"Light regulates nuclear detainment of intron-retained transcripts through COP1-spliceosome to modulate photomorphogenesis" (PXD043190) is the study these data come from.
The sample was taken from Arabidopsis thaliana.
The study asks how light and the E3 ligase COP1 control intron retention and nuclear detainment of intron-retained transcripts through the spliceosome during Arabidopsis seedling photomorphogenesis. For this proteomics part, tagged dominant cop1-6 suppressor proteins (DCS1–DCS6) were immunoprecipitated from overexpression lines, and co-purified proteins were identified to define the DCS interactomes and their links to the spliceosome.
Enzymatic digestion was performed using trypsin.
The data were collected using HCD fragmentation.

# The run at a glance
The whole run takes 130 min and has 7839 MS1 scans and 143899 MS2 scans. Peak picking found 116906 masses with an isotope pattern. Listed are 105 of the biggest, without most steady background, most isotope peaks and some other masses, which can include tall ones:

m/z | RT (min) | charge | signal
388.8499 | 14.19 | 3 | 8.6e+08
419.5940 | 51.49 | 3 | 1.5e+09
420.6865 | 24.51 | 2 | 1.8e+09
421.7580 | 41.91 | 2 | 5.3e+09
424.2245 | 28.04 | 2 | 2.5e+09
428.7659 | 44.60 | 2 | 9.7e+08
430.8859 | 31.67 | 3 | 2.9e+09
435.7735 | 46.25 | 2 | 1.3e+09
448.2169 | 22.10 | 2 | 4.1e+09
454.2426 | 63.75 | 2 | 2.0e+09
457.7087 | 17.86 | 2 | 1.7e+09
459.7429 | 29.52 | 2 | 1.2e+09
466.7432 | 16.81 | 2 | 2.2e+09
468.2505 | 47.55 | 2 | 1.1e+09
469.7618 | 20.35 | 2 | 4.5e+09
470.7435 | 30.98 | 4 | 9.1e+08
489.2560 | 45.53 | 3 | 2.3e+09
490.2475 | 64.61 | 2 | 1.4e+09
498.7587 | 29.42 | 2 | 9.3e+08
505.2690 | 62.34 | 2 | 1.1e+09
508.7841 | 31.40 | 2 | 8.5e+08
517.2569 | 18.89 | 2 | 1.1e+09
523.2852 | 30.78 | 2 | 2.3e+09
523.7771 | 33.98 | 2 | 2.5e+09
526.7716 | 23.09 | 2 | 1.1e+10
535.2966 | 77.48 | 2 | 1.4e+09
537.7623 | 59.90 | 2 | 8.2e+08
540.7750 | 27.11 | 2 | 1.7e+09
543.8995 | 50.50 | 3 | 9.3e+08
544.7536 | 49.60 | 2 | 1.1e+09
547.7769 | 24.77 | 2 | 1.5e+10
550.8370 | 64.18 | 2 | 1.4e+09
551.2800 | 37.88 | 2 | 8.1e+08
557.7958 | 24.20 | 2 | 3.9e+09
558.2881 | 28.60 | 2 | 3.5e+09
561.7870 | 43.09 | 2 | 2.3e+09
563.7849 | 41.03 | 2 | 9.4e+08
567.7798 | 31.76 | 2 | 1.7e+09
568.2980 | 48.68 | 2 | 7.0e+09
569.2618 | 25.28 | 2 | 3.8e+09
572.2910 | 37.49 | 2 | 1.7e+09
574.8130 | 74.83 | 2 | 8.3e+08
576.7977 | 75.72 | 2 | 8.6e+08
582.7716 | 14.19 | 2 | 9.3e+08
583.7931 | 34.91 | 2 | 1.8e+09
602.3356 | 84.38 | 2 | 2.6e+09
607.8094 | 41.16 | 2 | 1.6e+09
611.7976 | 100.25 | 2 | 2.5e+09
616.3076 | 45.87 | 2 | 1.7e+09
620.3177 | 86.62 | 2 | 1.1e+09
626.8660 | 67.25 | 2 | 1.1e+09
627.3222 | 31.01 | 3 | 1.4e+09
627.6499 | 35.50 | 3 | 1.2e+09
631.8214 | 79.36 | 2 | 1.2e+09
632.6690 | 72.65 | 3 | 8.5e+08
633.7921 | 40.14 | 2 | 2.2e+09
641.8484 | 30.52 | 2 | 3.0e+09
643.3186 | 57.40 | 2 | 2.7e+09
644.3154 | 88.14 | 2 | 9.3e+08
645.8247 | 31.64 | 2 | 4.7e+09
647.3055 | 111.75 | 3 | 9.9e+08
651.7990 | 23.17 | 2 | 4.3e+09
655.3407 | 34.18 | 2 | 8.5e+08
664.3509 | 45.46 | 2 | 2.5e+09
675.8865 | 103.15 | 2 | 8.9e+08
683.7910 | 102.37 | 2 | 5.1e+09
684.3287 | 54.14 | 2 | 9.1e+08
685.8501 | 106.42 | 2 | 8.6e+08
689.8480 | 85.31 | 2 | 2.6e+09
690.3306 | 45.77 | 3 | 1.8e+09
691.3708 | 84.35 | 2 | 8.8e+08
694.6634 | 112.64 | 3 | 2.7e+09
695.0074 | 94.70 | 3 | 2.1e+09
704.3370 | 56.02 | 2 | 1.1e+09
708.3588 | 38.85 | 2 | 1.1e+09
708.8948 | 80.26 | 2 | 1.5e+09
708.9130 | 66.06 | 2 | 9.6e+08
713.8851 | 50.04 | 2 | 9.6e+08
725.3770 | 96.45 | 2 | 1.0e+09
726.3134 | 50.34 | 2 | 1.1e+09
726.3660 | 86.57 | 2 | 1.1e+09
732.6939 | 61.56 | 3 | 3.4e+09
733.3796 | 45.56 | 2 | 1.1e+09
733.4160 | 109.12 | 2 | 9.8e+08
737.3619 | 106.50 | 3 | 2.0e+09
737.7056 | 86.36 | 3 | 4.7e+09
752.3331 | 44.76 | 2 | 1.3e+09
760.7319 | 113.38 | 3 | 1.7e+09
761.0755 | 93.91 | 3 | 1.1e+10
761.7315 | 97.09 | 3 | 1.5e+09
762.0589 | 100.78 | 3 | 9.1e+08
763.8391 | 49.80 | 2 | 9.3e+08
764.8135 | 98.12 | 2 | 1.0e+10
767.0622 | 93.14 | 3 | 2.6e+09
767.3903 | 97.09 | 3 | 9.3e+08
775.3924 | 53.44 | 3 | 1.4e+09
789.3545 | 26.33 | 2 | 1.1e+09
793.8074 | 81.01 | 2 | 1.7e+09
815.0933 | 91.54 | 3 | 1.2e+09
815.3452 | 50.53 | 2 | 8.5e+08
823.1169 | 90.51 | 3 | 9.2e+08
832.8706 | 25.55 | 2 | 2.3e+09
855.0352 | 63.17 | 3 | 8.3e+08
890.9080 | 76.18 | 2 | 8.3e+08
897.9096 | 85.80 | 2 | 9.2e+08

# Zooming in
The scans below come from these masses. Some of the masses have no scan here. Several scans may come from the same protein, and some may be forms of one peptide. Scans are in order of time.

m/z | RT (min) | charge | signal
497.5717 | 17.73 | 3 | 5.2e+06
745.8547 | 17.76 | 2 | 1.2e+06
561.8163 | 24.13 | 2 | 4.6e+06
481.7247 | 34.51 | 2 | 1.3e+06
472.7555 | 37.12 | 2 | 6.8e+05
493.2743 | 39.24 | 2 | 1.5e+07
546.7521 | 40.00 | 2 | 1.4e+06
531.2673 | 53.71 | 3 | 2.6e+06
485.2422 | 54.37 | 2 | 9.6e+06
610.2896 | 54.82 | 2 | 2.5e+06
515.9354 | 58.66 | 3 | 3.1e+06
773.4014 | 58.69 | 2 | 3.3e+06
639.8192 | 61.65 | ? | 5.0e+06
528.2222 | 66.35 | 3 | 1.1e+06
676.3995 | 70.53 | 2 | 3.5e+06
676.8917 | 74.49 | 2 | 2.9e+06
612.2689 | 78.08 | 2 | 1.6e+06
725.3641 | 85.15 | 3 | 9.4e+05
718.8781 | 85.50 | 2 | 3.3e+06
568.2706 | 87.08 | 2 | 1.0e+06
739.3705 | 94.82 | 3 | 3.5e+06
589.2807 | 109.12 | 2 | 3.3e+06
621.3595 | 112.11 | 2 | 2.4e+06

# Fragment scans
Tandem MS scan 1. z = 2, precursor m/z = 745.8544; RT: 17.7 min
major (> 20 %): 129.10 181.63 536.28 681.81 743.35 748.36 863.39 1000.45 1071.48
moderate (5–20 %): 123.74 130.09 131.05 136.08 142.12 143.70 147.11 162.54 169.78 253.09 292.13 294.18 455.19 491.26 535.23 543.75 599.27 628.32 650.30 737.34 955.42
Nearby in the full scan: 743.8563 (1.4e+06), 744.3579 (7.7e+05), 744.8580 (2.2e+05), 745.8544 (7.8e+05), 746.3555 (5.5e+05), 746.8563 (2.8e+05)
Ions assigned:
y1 147.11
y2 294.18
y4 536.28
y6 748.36
y7 863.39
y8 1000.45
y9 1071.48
y11^2 681.81
b4 491.26
b5 628.32
b6 743.35
b8 955.42
b9^2 535.23
b10^2 599.27
y1-18 129.10
y1-17 130.09
prec-17^2 737.34
HD internal 253.09
YQ internal 292.13
PDNQ internal 455.19
Y immonium 136.08
Peptide matches: {"KYQAHDPDNQFK": 0.99}
From: Small ribosomal subunit protein uS17c (RPS17, P16180)

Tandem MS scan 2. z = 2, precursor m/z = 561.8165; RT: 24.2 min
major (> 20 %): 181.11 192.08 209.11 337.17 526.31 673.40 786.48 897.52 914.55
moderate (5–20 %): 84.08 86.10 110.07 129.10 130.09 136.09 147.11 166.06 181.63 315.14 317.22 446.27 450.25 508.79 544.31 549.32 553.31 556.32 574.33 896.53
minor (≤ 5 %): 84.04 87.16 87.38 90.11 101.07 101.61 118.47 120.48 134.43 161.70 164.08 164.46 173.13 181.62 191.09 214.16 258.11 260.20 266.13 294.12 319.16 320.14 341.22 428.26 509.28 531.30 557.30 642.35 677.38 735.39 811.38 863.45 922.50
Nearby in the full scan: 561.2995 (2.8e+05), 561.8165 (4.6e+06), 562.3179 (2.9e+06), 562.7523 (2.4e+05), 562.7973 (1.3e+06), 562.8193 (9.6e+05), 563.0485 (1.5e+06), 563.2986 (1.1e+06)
Ions assigned:
y1 147.11
y2 260.20
y3 317.22
y4 446.27
y5 574.33
y6 673.40
y7 786.48
y8 914.55
y9^2 526.31
b2 209.11
b3 337.17
b4 450.25
b5 549.32
b6 677.38
b8 863.45
y1-18 129.10
y1-17 130.09
y4-18 428.26
y5-18 556.32
y5-17 557.30
y8-18 896.53
y8-17 897.52
b2-18 191.09
b3-18 319.16
b3-17 320.14
a2 181.11
prec-17^2 553.31
QE internal 258.11
HQ internal 266.13
QEG internal 315.14
QLV internal 341.22
E-18 immonium 84.04
K-17 immonium 84.08
L/I immonium 86.10
Q immonium 101.07
H immonium 110.07
Peptide matches: {"AHQLVQEGLK": 0.99}
From: Serine/threonine-protein phosphatase (AT9943_LOCUS11533, A0A7G2EP35) (or a close relative)

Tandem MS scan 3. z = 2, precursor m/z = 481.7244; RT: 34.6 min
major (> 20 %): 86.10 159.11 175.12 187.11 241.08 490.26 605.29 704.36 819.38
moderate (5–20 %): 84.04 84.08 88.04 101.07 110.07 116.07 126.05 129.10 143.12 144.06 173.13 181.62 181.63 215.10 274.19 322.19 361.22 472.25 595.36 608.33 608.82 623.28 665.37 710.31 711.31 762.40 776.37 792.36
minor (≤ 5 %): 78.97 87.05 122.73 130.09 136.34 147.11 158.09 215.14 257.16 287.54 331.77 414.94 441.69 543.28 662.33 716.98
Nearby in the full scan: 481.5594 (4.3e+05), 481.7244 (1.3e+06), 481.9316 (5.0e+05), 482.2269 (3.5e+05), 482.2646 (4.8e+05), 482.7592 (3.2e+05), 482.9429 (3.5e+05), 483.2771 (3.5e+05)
Ions assigned:
y1 175.12
y2 274.19
y3 361.22
y4 490.26
y5 605.29
y6 704.36
y7 819.38
b1 144.06
y1-17 158.09
y2-17 257.16
y4-18 472.25
b2-18 241.08
a1 116.07
SV-28 internal 159.11
SV internal 187.11
DV internal 215.10
E-18 immonium 84.04
D immonium 88.04
Peptide matches: {"[Acetyl]-TDVDESVR": 0.99}
From: 26S proteasome regulatory subunit 10B homolog A (RPT4A, Q9SEI3)

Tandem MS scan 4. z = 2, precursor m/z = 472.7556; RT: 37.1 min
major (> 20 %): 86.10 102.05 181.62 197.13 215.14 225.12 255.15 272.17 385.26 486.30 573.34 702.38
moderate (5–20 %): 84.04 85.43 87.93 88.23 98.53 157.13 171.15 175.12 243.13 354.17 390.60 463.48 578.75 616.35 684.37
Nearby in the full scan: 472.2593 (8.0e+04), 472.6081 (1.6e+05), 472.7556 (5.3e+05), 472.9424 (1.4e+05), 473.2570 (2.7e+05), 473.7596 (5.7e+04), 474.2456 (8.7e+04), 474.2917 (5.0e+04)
Ions assigned:
y1 175.12
y2 272.17
y3 385.26
y4 486.30
y5 573.34
y6 702.38
b2 243.13
y2-17 255.15
y6-18 684.37
b2-18 225.12
b3-18 354.17
a1 102.05
a2 215.14
E-18 immonium 84.04
L/I immonium 86.10
Peptide matches: {"ELESTLPR": 0.99}
From: RNA cytidine acetyltransferase 1 (At1g10490, Q9XIK4)

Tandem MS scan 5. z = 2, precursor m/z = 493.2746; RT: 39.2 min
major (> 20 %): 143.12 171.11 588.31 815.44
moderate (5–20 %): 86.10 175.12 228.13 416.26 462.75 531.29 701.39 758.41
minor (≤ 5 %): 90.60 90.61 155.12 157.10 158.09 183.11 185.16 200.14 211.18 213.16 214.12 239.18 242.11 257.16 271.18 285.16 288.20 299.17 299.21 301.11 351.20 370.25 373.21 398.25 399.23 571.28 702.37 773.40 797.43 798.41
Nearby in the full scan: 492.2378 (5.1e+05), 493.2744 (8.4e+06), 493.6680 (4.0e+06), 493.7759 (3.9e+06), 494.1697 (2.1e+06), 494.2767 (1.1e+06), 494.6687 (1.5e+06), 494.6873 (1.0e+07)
Ions assigned:
y1 175.12
y2 288.20
y3 416.26
y4 531.29
y5 588.31
y6 701.39
y6^2 351.20
y7 758.41
y8 815.44
b2 171.11
b3 228.13
b4 285.16
y1-17 158.09
y2-17 271.18
y3-17 399.23
y5-17 571.28
y8-18 797.43
y8-17 798.41
a2 143.12
a3 200.14
a4 257.16
VG internal 157.10
VGG internal 214.12
GDQ internal 301.11
L/I immonium 86.10
Peptide matches: {"AVGGLGDQIR": 0.99}
From: 26S proteasome regulatory subunit 10B homolog A (RPT4A, Q9SEI3) (or a close relative)

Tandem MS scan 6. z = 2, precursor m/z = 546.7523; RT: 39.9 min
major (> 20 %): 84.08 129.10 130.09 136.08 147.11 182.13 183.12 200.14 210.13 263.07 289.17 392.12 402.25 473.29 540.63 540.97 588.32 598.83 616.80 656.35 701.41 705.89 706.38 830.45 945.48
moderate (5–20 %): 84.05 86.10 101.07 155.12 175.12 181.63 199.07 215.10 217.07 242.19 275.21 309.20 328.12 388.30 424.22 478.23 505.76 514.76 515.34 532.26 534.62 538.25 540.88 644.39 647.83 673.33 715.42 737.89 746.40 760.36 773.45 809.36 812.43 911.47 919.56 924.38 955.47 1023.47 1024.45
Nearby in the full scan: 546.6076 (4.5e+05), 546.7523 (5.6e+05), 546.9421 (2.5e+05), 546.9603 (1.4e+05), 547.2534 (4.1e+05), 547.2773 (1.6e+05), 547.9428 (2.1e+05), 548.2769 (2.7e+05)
Ions assigned:
y1 175.12
y3 289.17
y4 402.25
y5 473.29
y6 588.32
y7 701.41
y8 830.45
y9 945.48
b2 263.07
b3 392.12
y8-18 812.43
b2-64 199.07
b3-64 328.12
prec-64^2 514.76
prec-17^2 538.25
E-18 immonium 84.05
L/I immonium 86.10
Peptide matches: {"M[Oxidation]DEIDAIGGR": 0.99}
From: 26S proteasome regulatory subunit 10B homolog A (RPT4A, Q9SEI3) (or a close relative)

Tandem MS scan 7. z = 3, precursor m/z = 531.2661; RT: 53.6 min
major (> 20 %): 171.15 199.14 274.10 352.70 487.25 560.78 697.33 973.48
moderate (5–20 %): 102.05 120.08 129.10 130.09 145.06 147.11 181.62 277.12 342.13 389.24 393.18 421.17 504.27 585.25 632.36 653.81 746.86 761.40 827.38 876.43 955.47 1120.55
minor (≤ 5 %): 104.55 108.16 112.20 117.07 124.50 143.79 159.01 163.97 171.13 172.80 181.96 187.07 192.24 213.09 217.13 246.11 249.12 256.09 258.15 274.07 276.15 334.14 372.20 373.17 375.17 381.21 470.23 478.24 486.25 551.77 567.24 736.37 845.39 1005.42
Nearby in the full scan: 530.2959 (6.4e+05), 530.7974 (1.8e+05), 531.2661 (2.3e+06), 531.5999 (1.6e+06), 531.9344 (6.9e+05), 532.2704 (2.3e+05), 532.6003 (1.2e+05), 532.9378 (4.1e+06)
Ions assigned:
y1 147.11
y2 276.15
y3 389.24
y4 504.27
y5 632.36
y6 761.40
y6^2 381.21
y7 876.43
y8 973.48
y8^2 487.25
y9 1120.55
y9^2 560.78
y11^2 653.81
y12^2 697.33
y13^2 746.86
b2 199.14
y1-18 129.10
y1-17 130.09
y2-18 258.15
y6-18^2 372.20
y8-18 955.47
y8-18^2 478.24
y9-18^2 551.77
a2 171.15
SG-28 internal 117.07
SG internal 145.06
GE internal 187.07
PD internal 213.09
EF-28 internal 249.12
SGE-18 internal 256.09
SGE internal 274.10
EF internal 277.12
GEF internal 334.14
PDE internal 342.13
DEK internal 373.17
SGEF internal 421.17
PDEK internal 470.23
PDEKD internal 585.25
E immonium 102.05
F immonium 120.08
Peptide matches: {"VVSGEFPDEKDLEK": 0.99}
From: Gamma-glutamyl peptidase 1 (GGP1, Q9M0A7)

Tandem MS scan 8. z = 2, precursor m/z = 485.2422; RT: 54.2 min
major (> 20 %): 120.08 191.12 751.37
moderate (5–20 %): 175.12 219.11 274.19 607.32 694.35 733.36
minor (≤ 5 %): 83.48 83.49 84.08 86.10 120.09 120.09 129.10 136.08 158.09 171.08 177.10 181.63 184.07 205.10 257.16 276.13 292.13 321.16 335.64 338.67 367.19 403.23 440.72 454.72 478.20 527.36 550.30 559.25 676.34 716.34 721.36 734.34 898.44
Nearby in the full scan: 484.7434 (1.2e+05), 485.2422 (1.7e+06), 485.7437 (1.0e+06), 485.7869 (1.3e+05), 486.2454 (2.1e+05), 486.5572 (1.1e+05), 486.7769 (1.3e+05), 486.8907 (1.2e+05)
Ions assigned:
y1 175.12
y2 274.19
y3 403.23
y4 550.30
y5 607.32
y6 694.35
y7 751.37
y8 898.44
b2 219.11
b3 276.13
y1-17 158.09
y2-17 257.16
y6-18 676.34
y6-18^2 338.67
y7-18 733.36
y7-17 734.34
y7-18^2 367.19
y8-18^2 440.72
a2 191.12
FG-28 internal 177.10
FG internal 205.10
FGS internal 292.13
F immonium 120.08
Peptide matches: {"AFGSGFEVR": 0.99}
From: Serine/threonine-protein phosphatase (AT9943_LOCUS11533, A0A7G2EP35)

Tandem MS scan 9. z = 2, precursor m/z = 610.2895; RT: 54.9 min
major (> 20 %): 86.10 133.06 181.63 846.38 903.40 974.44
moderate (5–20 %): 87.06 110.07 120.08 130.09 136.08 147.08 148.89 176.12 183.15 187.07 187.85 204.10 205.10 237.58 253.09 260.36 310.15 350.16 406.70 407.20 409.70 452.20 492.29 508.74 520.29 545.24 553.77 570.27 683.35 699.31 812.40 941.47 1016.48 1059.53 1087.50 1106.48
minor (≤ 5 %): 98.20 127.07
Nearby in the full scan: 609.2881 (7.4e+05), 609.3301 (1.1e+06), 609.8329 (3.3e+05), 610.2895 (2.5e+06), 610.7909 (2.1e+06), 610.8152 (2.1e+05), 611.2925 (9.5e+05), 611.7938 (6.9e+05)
Ions assigned:
y1 133.06
y2 204.10
y10 1106.48
b5 520.29
b6 683.35
b7 812.40
b7^2 406.70
b9 1016.48
b9^2 508.74
b10 1087.50
y2-17 187.07
y10-17^2 545.24
a2 183.15
a5 492.29
a10 1059.53
FG internal 205.10
TAH internal 310.15
PTAH internal 407.20
PTAHYE internal 699.31
L/I immonium 86.10
N immonium 87.06
H immonium 110.07
F immonium 120.08
Y immonium 136.08
Peptide matches: {"IPTAHYEFGAN": 0.99}
From: Serine/threonine-protein phosphatase (AT9943_LOCUS11533, A0A7G2EP35)

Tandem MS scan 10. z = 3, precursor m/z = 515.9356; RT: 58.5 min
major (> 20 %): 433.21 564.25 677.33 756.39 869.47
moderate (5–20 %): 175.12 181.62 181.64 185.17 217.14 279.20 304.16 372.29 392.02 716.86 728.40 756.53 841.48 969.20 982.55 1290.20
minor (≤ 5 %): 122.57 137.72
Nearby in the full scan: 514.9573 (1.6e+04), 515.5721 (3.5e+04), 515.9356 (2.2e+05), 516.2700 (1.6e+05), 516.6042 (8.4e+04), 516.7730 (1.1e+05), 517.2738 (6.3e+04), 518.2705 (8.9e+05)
Ions assigned:
y1 175.12
y2 304.16
y3 433.21
y4 564.25
y5 677.33
y11^2 716.86
b6 756.39
b7 869.47
b8 982.55
a2 185.17
a7 841.48
Peptide matches: {"IVREEEILMEER": 0.99}
From: Serine/threonine-protein phosphatase (AT9943_LOCUS11533, A0A7G2EP35)

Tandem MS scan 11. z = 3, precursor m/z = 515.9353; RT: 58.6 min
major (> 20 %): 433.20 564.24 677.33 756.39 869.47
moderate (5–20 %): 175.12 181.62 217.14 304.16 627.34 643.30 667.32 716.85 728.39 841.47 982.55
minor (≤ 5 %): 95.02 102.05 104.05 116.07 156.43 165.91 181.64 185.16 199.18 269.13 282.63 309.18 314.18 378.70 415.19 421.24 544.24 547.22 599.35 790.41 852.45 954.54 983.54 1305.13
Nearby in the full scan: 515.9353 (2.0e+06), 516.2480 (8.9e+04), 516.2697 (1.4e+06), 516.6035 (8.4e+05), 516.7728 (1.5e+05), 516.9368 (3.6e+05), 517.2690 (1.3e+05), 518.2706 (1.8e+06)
Same precursor as scan 10 and at about the same time. Recurring here: that scan's b7, b8, y1, y2, y3, y4, y5 and y11^2.
Ions assigned:
y1 175.12
y2 304.16
y3 433.20
y4 564.24
y4^2 282.63
y5 677.33
y6 790.41
y10^2 667.32
y11^2 716.85
b5 627.34
b5^2 314.18
b6 756.39
b6^2 378.70
b7 869.47
b8 982.55
y3-18 415.19
y4-17 547.22
b7-17 852.45
a2 185.16
a6 728.39
a7 841.47
E immonium 102.05
M immonium 104.05
Peptide matches: {"IVREEEILMEER": 0.99}
From: Serine/threonine-protein phosphatase (AT9943_LOCUS11533, A0A7G2EP35)

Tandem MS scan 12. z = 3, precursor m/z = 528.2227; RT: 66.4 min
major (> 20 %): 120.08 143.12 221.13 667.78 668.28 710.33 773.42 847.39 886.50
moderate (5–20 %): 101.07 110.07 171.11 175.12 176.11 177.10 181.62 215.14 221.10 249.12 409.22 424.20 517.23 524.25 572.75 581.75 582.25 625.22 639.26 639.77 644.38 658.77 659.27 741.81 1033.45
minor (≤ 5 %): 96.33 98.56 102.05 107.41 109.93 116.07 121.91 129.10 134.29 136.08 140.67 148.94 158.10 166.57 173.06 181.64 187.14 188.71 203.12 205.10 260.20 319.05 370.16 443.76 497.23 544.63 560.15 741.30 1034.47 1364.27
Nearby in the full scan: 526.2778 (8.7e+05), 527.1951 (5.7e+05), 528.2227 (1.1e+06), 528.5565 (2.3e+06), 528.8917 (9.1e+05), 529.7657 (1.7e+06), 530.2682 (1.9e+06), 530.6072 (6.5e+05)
Ions assigned:
y1 175.12
y3 409.22
y4 524.25
y5 710.33
y6 847.39
y6^2 424.20
y8 1033.45
y8^2 517.23
y9^2 581.75
y10^2 639.26
y11^2 667.78
y12^2 741.30
b2 249.12
y9-18^2 572.75
y11-18^2 658.77
y11-17^2 659.27
a2 221.13
GD internal 173.06
FG-28 internal 177.10
FG internal 205.10
E immonium 102.05
H immonium 110.07
F immonium 120.08
y10^2 isotope 639.77
y11^2 isotope 668.28
Peptide matches: {"TFGDEGEHWDSFR": 0.99}
From: Gamma-glutamyl peptidase 1 (GGP1, Q9M0A7)

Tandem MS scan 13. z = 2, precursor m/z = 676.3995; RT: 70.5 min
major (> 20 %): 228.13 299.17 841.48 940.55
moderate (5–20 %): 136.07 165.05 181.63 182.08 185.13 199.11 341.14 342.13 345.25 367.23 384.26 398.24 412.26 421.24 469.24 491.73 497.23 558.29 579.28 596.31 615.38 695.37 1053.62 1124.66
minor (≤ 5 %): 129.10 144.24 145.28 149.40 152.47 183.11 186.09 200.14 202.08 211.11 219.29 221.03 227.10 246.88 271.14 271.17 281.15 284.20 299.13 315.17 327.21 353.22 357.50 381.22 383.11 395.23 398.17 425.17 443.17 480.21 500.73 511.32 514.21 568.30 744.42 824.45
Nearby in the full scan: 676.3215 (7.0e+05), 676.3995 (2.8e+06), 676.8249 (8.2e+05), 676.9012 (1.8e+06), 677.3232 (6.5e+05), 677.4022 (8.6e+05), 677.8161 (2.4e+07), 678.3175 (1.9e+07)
Ions assigned:
y3 345.25
y6 615.38
y7 744.42
y8 841.48
y8^2 421.24
y9 940.55
y10 1053.62
y11 1124.66
b2 228.13
b3 299.17
b4 412.26
b5 511.32
y1-18 129.10
y8-17 824.45
b2-17 211.11
b4-17 395.23
a2 200.14
a3 271.17
a4 384.26
AL internal 185.13
NA internal 186.09
PE-28 internal 199.11
PE internal 227.10
NGV internal 271.14
ALV internal 284.20
PEN internal 341.14
NALV internal 398.24
PENGV internal 497.23
PENGVV internal 596.31
Peptide matches: {"INALVPENGVVVK": 0.99}
From: Serine/threonine-protein phosphatase (AT9943_LOCUS11533, A0A7G2EP35)

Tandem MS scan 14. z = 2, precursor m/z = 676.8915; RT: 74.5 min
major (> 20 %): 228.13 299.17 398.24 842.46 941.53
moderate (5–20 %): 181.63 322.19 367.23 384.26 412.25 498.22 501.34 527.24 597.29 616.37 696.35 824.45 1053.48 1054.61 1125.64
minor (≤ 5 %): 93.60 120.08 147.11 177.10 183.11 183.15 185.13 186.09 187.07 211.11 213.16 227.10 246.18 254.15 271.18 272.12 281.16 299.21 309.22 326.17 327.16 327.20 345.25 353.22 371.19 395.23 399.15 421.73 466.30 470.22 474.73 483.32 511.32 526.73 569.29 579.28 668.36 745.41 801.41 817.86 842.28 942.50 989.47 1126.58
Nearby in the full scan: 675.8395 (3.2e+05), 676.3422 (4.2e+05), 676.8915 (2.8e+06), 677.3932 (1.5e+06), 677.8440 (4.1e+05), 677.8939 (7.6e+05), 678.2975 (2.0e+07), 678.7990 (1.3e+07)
Relative to scan 13, this peptide measures about 0.98 Da heavier. The peaks in common include scan 13's b2, b3, b4, b5 and y3. Shifted by that mass, divided by the ion's charge: scan 13's y6 to 616.37, y7 to 745.41, y8 to 842.46, y8^2 to 421.73, y9 to 941.53.
Ions assigned:
y1 147.11
y2 246.18
y3 345.25
y5 501.34
y6 616.37
y7 745.41
y8 842.46
y8^2 421.73
y9 941.53
y10 1054.61
y11 1125.64
b2 228.13
b3 299.17
b4 412.25
b5 511.32
y8-18 824.45
b2-17 211.11
b3-18 281.16
b4-17 395.23
a3 271.18
a4 384.26
a5 483.32
AL internal 185.13
NA internal 186.09
LV internal 213.16
PE internal 227.10
N[Deamidated]GV internal 272.12
VPE internal 326.17
N[Deamidated]GVV internal 371.19
NALV internal 398.24
PEN[Deamidated]G internal 399.15
PEN[Deamidated]GV internal 498.22
PEN[Deamidated]GVV internal 597.29
Peptide matches: {"INALVPEN[Deamidated]GVVVK": 0.99}
From: Serine/threonine-protein phosphatase (AT9943_LOCUS11533, A0A7G2EP35)

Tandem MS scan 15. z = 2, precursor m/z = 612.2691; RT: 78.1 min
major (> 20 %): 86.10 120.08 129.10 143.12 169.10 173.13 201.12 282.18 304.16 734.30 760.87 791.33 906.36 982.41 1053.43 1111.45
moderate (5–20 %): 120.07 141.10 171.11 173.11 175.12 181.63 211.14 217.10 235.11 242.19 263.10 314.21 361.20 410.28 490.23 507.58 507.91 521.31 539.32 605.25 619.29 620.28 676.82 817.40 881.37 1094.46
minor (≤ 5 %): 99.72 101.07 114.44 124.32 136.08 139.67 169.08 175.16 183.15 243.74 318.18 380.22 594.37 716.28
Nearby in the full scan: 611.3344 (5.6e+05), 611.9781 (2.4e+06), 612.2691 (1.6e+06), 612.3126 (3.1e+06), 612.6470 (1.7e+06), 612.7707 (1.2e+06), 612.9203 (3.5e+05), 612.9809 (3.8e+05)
Ions assigned:
y1 175.12
y2 361.20
y4 619.29
y6 791.33
y7 906.36
y8 1053.43
b2 171.11
b5 490.23
b6 605.25
b7 734.30
a2 143.12
L/I immonium 86.10
F immonium 120.08
Peptide matches: {"GIFDGDEEWR": 0.99}
From: Serine/threonine-protein phosphatase (AT9943_LOCUS11533, A0A7G2EP35)

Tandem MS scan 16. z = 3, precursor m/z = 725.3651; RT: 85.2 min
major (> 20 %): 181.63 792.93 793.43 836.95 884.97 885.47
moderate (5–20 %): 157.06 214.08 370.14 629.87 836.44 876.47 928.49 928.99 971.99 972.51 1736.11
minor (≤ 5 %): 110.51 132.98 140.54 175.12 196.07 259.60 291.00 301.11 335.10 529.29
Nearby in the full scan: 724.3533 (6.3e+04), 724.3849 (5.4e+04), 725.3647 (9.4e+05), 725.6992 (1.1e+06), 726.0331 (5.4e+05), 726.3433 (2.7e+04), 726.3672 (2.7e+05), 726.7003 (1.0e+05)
Ions assigned:
y1 175.12
y11^2 629.87
y14^2 792.93
y15^2 836.44
y16^2 884.97
y17^2 928.49
y18^2 971.99
y16-17^2 876.47
b3-18 214.08
b4-18 301.11
y14^2 isotope 793.43
y15^2 isotope 836.95
y16^2 isotope 885.47
y17^2 isotope 928.99
Peptide matches: {"GSSSSPSPNDAVLESARPFLR": 0.90}
From: Serine/threonine-protein phosphatase (AT9943_LOCUS11533, A0A7G2EP35)

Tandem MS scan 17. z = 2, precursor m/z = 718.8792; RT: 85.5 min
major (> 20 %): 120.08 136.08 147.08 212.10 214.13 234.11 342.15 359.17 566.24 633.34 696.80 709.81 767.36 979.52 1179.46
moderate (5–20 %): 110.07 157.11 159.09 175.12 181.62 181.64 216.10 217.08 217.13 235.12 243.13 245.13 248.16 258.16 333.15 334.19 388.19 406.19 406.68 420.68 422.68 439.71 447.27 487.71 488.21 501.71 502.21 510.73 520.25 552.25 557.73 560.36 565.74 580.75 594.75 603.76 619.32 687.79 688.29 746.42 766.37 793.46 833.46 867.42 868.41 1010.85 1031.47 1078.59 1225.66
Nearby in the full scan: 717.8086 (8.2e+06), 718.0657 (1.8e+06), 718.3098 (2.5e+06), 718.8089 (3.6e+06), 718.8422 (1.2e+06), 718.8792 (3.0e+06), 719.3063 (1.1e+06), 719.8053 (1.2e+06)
Ions assigned:
y1 147.08
y2 234.11
y7 793.46
y9 979.52
y10 1078.59
y11 1225.66
b2 212.10
b3 359.17
b8^2 439.71
y2-18 216.10
y2-17 217.08
b3-17 342.15
PHV internal 334.19
PHVL internal 447.27
PHVLL internal 560.36
H immonium 110.07
F immonium 120.08
Peptide matches: {"NPFVGEPHVLLSQ": 0.99}
From: Serine/threonine-protein phosphatase (AT9943_LOCUS11533, A0A7G2EP35)

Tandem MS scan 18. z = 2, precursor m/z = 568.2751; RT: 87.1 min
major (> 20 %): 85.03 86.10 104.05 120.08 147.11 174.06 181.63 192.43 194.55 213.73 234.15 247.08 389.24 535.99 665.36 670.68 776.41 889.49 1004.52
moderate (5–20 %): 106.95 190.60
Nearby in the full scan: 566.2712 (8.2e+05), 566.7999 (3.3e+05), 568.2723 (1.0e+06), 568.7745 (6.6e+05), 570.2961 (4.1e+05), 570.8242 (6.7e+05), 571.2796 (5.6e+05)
Ions assigned:
y1 147.11
y2 234.15
y6 776.41
y7 889.49
y8 1004.52
b2 247.08
L/I immonium 86.10
M immonium 104.05
Peptide matches: {"MDLDQWISK": 0.99}
From: Serine/threonine-protein phosphatase (AT9943_LOCUS11533, A0A7G2EP35) (or a close relative)

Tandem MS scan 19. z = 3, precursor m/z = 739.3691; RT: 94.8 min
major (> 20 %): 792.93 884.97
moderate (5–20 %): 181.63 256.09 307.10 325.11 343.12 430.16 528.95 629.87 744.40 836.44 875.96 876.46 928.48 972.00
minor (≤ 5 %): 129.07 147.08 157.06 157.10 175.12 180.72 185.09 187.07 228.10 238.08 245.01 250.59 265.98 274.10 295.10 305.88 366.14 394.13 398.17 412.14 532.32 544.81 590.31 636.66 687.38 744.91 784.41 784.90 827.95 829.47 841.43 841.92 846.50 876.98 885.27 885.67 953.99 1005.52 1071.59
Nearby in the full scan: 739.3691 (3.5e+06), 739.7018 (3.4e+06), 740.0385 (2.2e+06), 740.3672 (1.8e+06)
Relative to scan 16, this peptide measures about 42.01 Da heavier. Shared peaks include scan 16's y1, y11^2, y14^2, y15^2, y16^2, y17^2 and y18^2.
Ions assigned:
y1 175.12
y4 532.32
y7 846.50
y9^2 544.81
y11^2 629.87
y12^2 687.38
y13^2 744.40
y14^2 792.93
y15^2 836.44
y16^2 884.97
y17^2 928.48
y18^2 972.00
b2 187.07
b3 274.10
y7-17 829.47
y9-17 1071.59
y14-17^2 784.41
y16-18^2 875.96
y16-17^2 876.46
b3-18 256.09
b4-18 343.12
b5-18 430.16
SP-28 internal 157.10
SP internal 185.09
PNDA internal 398.17
Peptide matches: {"[Acetyl]-GSSSSPSPNDAVLESARPFLR": 0.99}
From: Serine/threonine-protein phosphatase (AT9943_LOCUS11533, A0A7G2EP35)

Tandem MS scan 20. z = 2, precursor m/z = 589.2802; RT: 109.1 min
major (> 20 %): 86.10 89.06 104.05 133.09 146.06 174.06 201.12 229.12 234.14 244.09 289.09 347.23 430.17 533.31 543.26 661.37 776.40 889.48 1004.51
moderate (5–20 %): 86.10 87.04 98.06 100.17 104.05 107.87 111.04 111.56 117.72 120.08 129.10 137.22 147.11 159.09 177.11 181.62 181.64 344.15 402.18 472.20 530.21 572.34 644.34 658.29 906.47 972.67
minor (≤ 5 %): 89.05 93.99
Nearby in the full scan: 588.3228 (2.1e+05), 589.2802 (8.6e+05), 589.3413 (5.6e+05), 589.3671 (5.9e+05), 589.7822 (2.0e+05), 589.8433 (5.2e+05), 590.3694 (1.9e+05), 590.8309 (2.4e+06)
Compared with scan 18, the neutral mass is about 42.01 Da heavier. The peaks in common include that scan's y1, y2, y6, y7 and y8. Shifted by that mass: scan 18's b2 to 289.09.
Ions assigned:
y1 147.11
y2 234.14
y3 347.23
y4 533.31
y5 661.37
y6 776.40
y7 889.48
y8 1004.51
b1 174.06
b2 289.09
b3 402.18
y1-18 129.10
y5-17 644.34
a1 146.06
IS internal 201.12
DL internal 229.12
DQ internal 244.09
DLD internal 344.15
DQW internal 430.17
DLDQ internal 472.20
LDQW internal 543.26
L/I immonium 86.10
M immonium 104.05
W immonium 159.09
Peptide matches: {"[Acetyl]-MDLDQWISK": 0.99}
From: Serine/threonine-protein phosphatase (AT9943_LOCUS11533, A0A7G2EP35) (or a close relative)

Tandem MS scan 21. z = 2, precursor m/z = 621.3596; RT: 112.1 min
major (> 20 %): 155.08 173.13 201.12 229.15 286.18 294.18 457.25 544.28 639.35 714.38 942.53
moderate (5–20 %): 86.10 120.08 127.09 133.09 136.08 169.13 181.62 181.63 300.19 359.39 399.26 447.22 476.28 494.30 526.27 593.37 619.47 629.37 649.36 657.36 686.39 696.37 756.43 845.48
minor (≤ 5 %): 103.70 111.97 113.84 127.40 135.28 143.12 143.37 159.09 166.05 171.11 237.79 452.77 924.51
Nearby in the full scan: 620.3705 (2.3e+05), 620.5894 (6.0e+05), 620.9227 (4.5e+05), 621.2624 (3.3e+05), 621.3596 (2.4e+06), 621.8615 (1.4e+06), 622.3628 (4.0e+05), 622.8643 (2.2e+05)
Ions assigned:
y2 229.15
y3 286.18
y4 399.26
y6 649.36
y8 845.48
y9 942.53
b2 201.12
b3 300.19
b5 494.30
b6 593.37
b7 756.43
y9-18 924.51
a2 173.13
GP-28 internal 127.09
IG-28 internal 143.12
GP internal 155.08
IG internal 171.11
VPP internal 294.18
PVYS internal 447.22
PPVY internal 457.25
PPVYS internal 544.28
PPVYSI internal 657.36
L/I immonium 86.10
Y immonium 136.08
Peptide matches: {"SIVPPVYSIGPL": 0.99}
From: UDP-glycosyltransferase 85A2 (UGT85A2, Q9ZWJ3)

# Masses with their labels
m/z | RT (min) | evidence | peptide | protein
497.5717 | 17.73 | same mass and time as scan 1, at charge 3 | KYQAHDPDNQFK | RPS17
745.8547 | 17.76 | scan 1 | KYQAHDPDNQFK | RPS17
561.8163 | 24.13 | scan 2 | AHQLVQEGLK | Serine/threonine-protein phosphatase (A0A7G2EP35) (or a close relative)
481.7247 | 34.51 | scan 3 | [Acetyl]-TDVDESVR | RPT4A
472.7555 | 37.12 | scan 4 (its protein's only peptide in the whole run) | ELESTLPR | At1g10490 (rests on one peptide)
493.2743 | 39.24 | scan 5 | AVGGLGDQIR | RPT4A (or a close relative)
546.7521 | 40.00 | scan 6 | M[Oxidation]DEIDAIGGR | RPT4A (or a close relative)
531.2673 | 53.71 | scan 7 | VVSGEFPDEKDLEK | GGP1
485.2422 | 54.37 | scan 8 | AFGSGFEVR | Serine/threonine-protein phosphatase (A0A7G2EP35)
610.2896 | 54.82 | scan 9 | IPTAHYEFGAN | Serine/threonine-protein phosphatase (A0A7G2EP35)
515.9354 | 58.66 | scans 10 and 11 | IVREEEILMEER | Serine/threonine-protein phosphatase (A0A7G2EP35)
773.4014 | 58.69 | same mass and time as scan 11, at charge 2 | IVREEEILMEER | Serine/threonine-protein phosphatase (A0A7G2EP35)
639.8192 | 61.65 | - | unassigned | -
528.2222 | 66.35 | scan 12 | TFGDEGEHWDSFR | GGP1
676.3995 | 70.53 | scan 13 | INALVPENGVVVK | Serine/threonine-protein phosphatase (A0A7G2EP35)
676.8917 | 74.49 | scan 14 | INALVPEN[Deamidated]GVVVK | Serine/threonine-protein phosphatase (A0A7G2EP35)
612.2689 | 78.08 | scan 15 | GIFDGDEEWR | Serine/threonine-protein phosphatase (A0A7G2EP35)
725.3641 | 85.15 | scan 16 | GSSSSPSPNDAVLESARPFLR | Serine/threonine-protein phosphatase (A0A7G2EP35)
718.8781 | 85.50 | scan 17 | NPFVGEPHVLLSQ | Serine/threonine-protein phosphatase (A0A7G2EP35)
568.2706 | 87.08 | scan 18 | MDLDQWISK | Serine/threonine-protein phosphatase (A0A7G2EP35) (or a close relative)
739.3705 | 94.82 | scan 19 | [Acetyl]-GSSSSPSPNDAVLESARPFLR | Serine/threonine-protein phosphatase (A0A7G2EP35)
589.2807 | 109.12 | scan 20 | [Acetyl]-MDLDQWISK | Serine/threonine-protein phosphatase (A0A7G2EP35) (or a close relative)
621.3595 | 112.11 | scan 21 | SIVPPVYSIGPL | UGT85A2

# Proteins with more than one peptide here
- Scans 2, 8, 9, 10, 11, 13, 14, 15, 16, 17, 18, 19 and 20: 9 peptides of Serine/threonine-protein phosphatase (AT9943_LOCUS11533, A0A7G2EP35). These scans cover residues 1-9, 215-224, 401-421, 557-566, 569-581, 660-671, 674-682, 744-756 and 930-940 of its 1150 residues. 2 of the peptides could also come from a close relative.
- Scans 3, 5 and 6: 3 peptides of 26S proteasome regulatory subunit 10B homolog A (RPT4A, Q9SEI3). These scans cover residues 2-9, 140-149 and 238-247 of its 399 residues. 2 of the peptides could also come from a close relative.
- Scans 7 and 12: 2 peptides of Gamma-glutamyl peptidase 1 (GGP1, Q9M0A7). These scans cover residues 33-59 of its 250 residues.